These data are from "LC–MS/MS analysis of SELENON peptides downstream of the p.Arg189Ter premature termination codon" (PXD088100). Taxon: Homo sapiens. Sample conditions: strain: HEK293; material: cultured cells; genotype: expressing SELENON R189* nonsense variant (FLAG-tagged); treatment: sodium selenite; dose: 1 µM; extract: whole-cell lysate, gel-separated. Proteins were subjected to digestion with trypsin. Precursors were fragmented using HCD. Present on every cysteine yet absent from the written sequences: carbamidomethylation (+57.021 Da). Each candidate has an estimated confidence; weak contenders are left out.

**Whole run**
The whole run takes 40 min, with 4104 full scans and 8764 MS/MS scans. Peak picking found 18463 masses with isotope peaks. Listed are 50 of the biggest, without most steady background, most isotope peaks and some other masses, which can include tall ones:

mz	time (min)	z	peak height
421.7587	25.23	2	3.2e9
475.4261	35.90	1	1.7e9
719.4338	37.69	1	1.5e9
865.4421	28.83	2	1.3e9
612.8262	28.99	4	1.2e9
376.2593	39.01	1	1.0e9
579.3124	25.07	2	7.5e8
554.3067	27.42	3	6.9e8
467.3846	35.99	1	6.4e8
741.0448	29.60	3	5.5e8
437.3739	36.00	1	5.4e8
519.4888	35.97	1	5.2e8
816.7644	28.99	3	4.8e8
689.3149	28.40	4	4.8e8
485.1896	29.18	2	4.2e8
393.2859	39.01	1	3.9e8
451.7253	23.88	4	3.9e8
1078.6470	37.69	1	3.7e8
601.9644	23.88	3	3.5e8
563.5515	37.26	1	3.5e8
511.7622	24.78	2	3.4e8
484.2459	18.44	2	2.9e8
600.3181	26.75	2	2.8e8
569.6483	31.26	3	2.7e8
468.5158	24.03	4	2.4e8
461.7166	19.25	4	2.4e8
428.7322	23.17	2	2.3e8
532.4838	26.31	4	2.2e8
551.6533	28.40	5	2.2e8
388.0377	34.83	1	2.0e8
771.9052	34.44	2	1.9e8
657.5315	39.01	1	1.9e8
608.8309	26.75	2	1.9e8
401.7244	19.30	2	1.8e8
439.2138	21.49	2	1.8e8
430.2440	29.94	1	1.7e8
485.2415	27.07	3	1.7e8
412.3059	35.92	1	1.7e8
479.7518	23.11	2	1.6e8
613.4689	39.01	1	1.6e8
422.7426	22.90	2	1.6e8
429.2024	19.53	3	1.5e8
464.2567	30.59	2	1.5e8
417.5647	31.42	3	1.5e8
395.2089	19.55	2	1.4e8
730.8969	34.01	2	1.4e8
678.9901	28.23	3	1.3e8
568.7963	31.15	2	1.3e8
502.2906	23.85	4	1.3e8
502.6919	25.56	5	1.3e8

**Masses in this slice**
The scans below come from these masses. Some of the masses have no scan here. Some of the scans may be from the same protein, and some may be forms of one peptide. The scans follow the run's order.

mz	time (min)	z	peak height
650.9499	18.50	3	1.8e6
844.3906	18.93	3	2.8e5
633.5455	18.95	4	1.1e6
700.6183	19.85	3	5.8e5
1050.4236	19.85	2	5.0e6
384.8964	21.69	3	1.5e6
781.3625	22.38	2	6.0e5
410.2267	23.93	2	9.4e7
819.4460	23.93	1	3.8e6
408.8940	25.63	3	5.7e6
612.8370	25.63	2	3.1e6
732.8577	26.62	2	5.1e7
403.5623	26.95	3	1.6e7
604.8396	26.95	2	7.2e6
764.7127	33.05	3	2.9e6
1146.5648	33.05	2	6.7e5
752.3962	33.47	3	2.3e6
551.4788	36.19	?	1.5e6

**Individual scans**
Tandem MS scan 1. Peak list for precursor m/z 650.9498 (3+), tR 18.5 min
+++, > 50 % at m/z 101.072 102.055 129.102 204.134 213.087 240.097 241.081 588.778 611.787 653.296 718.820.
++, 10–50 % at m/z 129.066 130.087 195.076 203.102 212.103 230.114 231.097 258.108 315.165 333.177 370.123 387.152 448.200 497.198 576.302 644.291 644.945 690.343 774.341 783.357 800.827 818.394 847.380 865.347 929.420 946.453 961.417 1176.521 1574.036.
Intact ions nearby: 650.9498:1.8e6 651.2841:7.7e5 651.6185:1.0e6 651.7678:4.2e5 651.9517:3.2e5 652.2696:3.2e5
Annotation: 204.134 is y2, 333.177 is y3, 448.200 is y4, 576.302 is y5, 690.343 is y6, 818.394 is y7, 946.453 is y8, 588.778 is y10 2+, 653.296 is y11 2+, 718.820 is y12 2+, 847.380 is y14 2+, 258.108 is b2, 387.152 is b3, 129.102 is y1-H2O, 130.087 is y1-NH3, 315.165 is y3-H2O, 929.420 is y8-NH3, 644.291 is y11-H2O 2+, 774.341 is y13-NH3 2+, 240.097 is b2-H2O, 241.081 is b2-NH3, 370.123 is b3-NH3, 497.198 is b4-H2O, 800.827 is b13-H2O 2+, 865.347 is b14-H2O 2+, 101.072 is a1, 230.114 is a2, 644.945 is p-H2O 3+, 203.102 is int. ET-CO, 213.087 is int. ET-H2O, 231.097 is int. ET, 102.055 is immonium E
Rank 1: QEEQMETEQQNKDEGK
Estimated confidence: 99%

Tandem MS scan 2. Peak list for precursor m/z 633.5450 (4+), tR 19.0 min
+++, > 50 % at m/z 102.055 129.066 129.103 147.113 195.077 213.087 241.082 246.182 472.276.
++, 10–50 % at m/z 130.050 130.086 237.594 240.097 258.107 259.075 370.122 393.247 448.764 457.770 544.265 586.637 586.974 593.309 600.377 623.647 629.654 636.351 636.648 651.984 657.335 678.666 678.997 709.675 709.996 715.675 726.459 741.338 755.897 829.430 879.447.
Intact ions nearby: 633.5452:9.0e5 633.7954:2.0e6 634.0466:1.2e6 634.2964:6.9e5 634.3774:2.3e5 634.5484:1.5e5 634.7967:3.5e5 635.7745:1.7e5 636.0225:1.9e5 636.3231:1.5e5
Annotation: 147.113 is y1, 246.182 is y2, 472.276 is y4, 600.377 is y5, 393.247 is y7 2+, 457.770 is y8 2+, 636.351 is y11 2+, 879.447 is y15 2+, 586.637 is y15 3+, 629.654 is y16 3+, 678.666 is y17 3+, 241.082 is b2, 370.122 is b3, 129.103 is y1-H2O, 130.086 is y1-NH3, 448.764 is y8-H2O 2+, 755.897 is y13-NH3 2+, 213.087 is a2, 240.097 is int. EQ-H2O, 258.107 is int. EQ, 102.055 is immonium E, 586.974 is y15 3+ isotope, 678.997 is y17 3+ isotope
Rank 1: [-17.0265]-QEEQM[+15.9949]ETEQQNKDEGKKPEVK
Estimated confidence: 99%

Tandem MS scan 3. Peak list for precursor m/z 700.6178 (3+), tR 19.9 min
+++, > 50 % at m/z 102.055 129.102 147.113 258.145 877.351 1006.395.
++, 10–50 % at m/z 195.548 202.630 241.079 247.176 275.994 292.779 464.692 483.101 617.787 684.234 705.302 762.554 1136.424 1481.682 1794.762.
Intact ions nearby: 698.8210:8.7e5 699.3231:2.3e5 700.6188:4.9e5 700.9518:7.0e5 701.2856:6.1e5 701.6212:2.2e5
Annotation: 147.113 is y1, 705.302 is y6, 877.351 is y8, 1006.395 is y9, 258.145 is b3, 129.102 is y1-H2O, 102.055 is immonium E
Rank 1: TGVTSTSDSEEEGDDQEGEK
Estimated confidence: 90%

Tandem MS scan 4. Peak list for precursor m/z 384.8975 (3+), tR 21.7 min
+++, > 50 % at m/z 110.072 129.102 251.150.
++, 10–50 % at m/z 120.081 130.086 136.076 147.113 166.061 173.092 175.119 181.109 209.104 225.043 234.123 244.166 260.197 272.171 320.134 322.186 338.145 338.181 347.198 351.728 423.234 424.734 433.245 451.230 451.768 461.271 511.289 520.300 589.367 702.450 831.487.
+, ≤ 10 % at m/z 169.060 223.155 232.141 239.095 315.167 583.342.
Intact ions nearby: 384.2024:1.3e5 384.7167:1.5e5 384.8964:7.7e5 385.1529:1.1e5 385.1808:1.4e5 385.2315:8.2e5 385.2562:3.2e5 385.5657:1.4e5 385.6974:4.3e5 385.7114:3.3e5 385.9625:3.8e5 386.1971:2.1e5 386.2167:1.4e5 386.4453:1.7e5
Annotation: 147.113 is y1, 260.197 is y2, 461.271 is y4, 589.367 is y5, 702.450 is y6, 351.728 is y6 2+, 831.487 is y7, 451.768 is y8 2+, 520.300 is y9 2+, 347.198 is y9 3+, 251.150 is b2, 322.186 is b3, 451.230 is b4, 129.102 is y1-H2O, 130.086 is y1-NH3, 511.289 is y9-H2O 2+, 223.155 is a2, 423.234 is a4, 181.109 is int. HA-CO, 209.104 is int. HA, 315.167 is int. NSL, 320.134 is int. HAE-H2O, 338.145 is int. HAE, 110.072 is immonium H
Rank 1: IHAEIKNSLK
Estimated confidence: 99%

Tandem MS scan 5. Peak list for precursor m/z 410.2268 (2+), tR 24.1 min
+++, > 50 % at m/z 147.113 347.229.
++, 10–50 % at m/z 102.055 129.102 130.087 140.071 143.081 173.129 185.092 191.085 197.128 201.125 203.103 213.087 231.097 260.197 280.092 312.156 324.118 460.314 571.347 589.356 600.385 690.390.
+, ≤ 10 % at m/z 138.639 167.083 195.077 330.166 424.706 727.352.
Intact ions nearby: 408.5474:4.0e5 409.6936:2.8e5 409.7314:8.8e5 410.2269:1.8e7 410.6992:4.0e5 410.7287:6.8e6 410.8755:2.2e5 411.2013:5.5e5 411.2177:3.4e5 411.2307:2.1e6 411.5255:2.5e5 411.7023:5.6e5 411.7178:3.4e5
Annotation: 147.113 is y1, 260.197 is y2, 347.229 is y3, 460.314 is y4, 589.356 is y5, 231.097 is b2, 129.102 is y1-H2O, 130.087 is y1-NH3, 571.347 is y5-H2O, 213.087 is b2-H2O, 102.055 is a1, 203.103 is a2, 173.129 is int. IS-CO, 201.125 is int. IS, 312.156 is int. EIS-H2O, 330.166 is int. EIS
Rank 1: ETEISLK
Estimated confidence: 99%

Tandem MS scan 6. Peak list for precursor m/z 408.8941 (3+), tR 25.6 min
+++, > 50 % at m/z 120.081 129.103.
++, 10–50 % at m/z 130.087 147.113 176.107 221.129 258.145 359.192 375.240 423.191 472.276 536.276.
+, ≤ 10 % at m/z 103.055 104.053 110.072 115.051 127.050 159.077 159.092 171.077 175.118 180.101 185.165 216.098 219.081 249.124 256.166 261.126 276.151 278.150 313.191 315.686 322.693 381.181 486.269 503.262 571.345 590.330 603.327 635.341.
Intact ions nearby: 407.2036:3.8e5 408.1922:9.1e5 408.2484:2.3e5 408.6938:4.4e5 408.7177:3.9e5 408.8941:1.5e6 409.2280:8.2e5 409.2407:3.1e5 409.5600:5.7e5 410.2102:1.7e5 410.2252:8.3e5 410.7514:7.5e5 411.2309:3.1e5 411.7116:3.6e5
Annotation: 147.113 is y1, 423.191 is y3, 536.276 is y4, 635.341 is y5, 375.240 is b3, 590.330 is b5, 129.103 is y1-H2O, 130.087 is y1-NH3, 258.145 is y2-H2O, 359.192 is y3-CH4SO, 472.276 is y4-CH4SO, 571.345 is y5-CH4SO, 216.098 is int. SQ, 261.126 is int. IM[+15.9949], 104.053 is immonium M, 120.081 is immonium F
Rank 1: FKVSQVIM[+15.9949]EK
Estimated confidence: 99%

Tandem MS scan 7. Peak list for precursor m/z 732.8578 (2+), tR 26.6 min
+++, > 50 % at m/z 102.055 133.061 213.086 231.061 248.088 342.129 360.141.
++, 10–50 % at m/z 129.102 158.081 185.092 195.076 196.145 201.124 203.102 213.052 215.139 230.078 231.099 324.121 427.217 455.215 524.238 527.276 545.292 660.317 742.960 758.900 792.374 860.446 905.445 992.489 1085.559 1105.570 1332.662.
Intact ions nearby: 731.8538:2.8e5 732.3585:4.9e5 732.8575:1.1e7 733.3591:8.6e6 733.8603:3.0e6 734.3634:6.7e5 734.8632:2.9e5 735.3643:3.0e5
Relative to scan 5, the neutral mass is about 645.26 Da heavier. Shared peaks include scan 5's b2. Shifted by that mass: scan 5's y1 to 792.374 (y7 here), y3 to 992.489 (y9 here), y4 to 1105.570 (y10 here).
Annotation: 133.061 is y1, 248.088 is y2, 792.374 is y7, 992.489 is y9, 1105.570 is y10, 231.099 is b2, 360.141 is b3, 1332.662 is b12, 230.078 is y2-H2O, 231.061 is y2-NH3, 213.086 is b2-H2O, 342.129 is b3-H2O, 455.215 is b4-H2O, 102.055 is a1, 203.102 is a2, 201.124 is int. IS, 215.139 is int. TL
Rank 1: ETEISLKDSTLDN
Estimated confidence: 99%

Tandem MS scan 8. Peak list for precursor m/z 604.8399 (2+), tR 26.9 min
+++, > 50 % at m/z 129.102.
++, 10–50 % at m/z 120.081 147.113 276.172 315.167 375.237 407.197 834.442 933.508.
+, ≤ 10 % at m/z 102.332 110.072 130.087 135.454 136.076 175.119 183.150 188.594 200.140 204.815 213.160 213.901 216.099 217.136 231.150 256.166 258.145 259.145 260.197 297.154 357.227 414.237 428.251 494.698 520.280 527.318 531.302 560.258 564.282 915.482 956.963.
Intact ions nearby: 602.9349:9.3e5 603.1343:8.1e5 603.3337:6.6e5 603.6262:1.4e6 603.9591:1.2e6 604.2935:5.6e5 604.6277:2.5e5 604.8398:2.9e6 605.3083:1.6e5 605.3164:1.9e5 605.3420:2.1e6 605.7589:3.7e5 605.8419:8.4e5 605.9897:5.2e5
Compared with scan 6, this peptide measures about 16.00 Da lighter. The peaks in common include scan 6's b3 and y1. Moved by the same mass: that scan's y3 to 407.197, y4 to 520.280.
Annotation: 147.113 is y1, 407.197 is y3, 520.280 is y4, 834.442 is y7, 531.302 is y9 2+, 276.172 is b2, 375.237 is b3, 933.508 is b8, 129.102 is y1-H2O, 130.087 is y1-NH3, 258.145 is y2-H2O, 915.482 is y8-H2O, 259.145 is b2-NH3, 357.227 is b3-H2O, 213.160 is int. VI, 216.099 is int. SQ, 297.154 is int. VSQ-H2O, 315.167 is int. VSQ, 414.237 is int. VSQV, 428.251 is int. SQVI, 120.081 is immonium F
Rank 1: FKVSQVIMEK
Estimated confidence: 99%

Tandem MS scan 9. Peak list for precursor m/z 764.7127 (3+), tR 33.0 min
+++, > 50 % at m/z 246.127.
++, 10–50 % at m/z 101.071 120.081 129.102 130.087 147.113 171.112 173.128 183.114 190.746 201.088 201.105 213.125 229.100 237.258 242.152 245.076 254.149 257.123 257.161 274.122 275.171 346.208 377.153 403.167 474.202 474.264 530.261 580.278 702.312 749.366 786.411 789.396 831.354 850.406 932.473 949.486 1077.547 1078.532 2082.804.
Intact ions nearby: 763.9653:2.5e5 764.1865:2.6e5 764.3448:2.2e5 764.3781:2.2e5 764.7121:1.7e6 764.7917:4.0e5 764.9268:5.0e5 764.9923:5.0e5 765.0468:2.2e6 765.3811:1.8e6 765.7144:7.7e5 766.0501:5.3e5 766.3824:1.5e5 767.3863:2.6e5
Annotation: 147.113 is y1, 275.171 is y2, 346.208 is y3, 474.264 is y4, 749.366 is y6, 850.406 is y7, 949.486 is y8, 1077.547 is y9, 274.122 is b2, 403.167 is b3, 474.202 is b4, 702.312 is b6, 831.354 is b7, 129.102 is y1-H2O, 130.087 is y1-NH3, 257.161 is y2-H2O, 786.411 is y7-CH4SO, 530.261 is y9-H2O 2+, 246.127 is a2, 201.088 is int. EA, 245.076 is int. DE, 257.123 is int. QQ, 101.071 is immonium Q
Rank 1: CIEALDELASLQVTM[+15.9949]QQAQK
Estimated confidence: 99%

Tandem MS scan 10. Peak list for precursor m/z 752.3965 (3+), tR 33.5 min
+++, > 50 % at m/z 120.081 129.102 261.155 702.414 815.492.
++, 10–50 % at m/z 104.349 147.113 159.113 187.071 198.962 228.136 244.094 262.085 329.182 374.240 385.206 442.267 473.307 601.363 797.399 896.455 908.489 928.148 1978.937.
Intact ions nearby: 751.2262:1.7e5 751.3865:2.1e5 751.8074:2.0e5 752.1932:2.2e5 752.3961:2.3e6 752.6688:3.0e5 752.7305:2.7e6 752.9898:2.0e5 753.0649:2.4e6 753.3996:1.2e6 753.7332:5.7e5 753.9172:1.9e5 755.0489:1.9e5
Annotation: 147.113 is y1, 261.155 is y2, 374.240 is y3, 473.307 is y4, 601.363 is y5, 702.414 is y6, 815.492 is y7, 797.399 is b6, 896.455 is b7, 129.102 is y1-H2O, 187.071 is int. GE, 244.094 is int. GEG, 262.085 is int. NM[+15.9949], 329.182 is int. TQV, 442.267 is int. VITQ, 120.081 is immonium F
Rank 1: FKNM[+15.9949]FLVGEGDSVITQVLNK
Estimated confidence: 90%

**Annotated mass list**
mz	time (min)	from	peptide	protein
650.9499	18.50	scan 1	QEEQMETEQQNKDEGK	PSIP1
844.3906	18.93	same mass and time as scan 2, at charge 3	[-17.0265]-QEEQM[+15.9949]ETEQQNKDEGKKPEVK	PSIP1
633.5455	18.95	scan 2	[-17.0265]-QEEQM[+15.9949]ETEQQNKDEGKKPEVK	PSIP1
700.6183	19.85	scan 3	TGVTSTSDSEEEGDDQEGEK	PSIP1
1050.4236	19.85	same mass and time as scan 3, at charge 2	TGVTSTSDSEEEGDDQEGEK	PSIP1
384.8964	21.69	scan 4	IHAEIKNSLK	PSIP1
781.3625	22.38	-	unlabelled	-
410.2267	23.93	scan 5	ETEISLK	PSIP1 (or a close relative)
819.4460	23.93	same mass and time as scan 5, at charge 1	ETEISLK	PSIP1 (or a close relative)
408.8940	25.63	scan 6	FKVSQVIM[+15.9949]EK	PSIP1
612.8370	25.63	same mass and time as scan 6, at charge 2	FKVSQVIM[+15.9949]EK	PSIP1
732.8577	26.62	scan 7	ETEISLKDSTLDN	PSIP1
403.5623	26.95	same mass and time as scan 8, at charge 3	FKVSQVIMEK	PSIP1
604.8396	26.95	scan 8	FKVSQVIMEK	PSIP1
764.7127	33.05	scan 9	CIEALDELASLQVTM[+15.9949]QQAQK	PSIP1
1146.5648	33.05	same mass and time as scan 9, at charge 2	CIEALDELASLQVTM[+15.9949]QQAQK	PSIP1
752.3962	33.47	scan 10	FKNM[+15.9949]FLVGEGDSVITQVLNK	PSIP1
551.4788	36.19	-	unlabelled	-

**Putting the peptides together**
- Scans 1, 2, 3, 4, 5, 6, 7, 8, 9 and 10: 9 peptides of PC4 and SFRS1-interacting protein (PSIP1, O75475). These scans cover residues 267-286, 318-338, 355-364, 373-392, 406-415, 423-442 and 518-530 of its 530 residues. 1 of the peptides could also come from a close relative.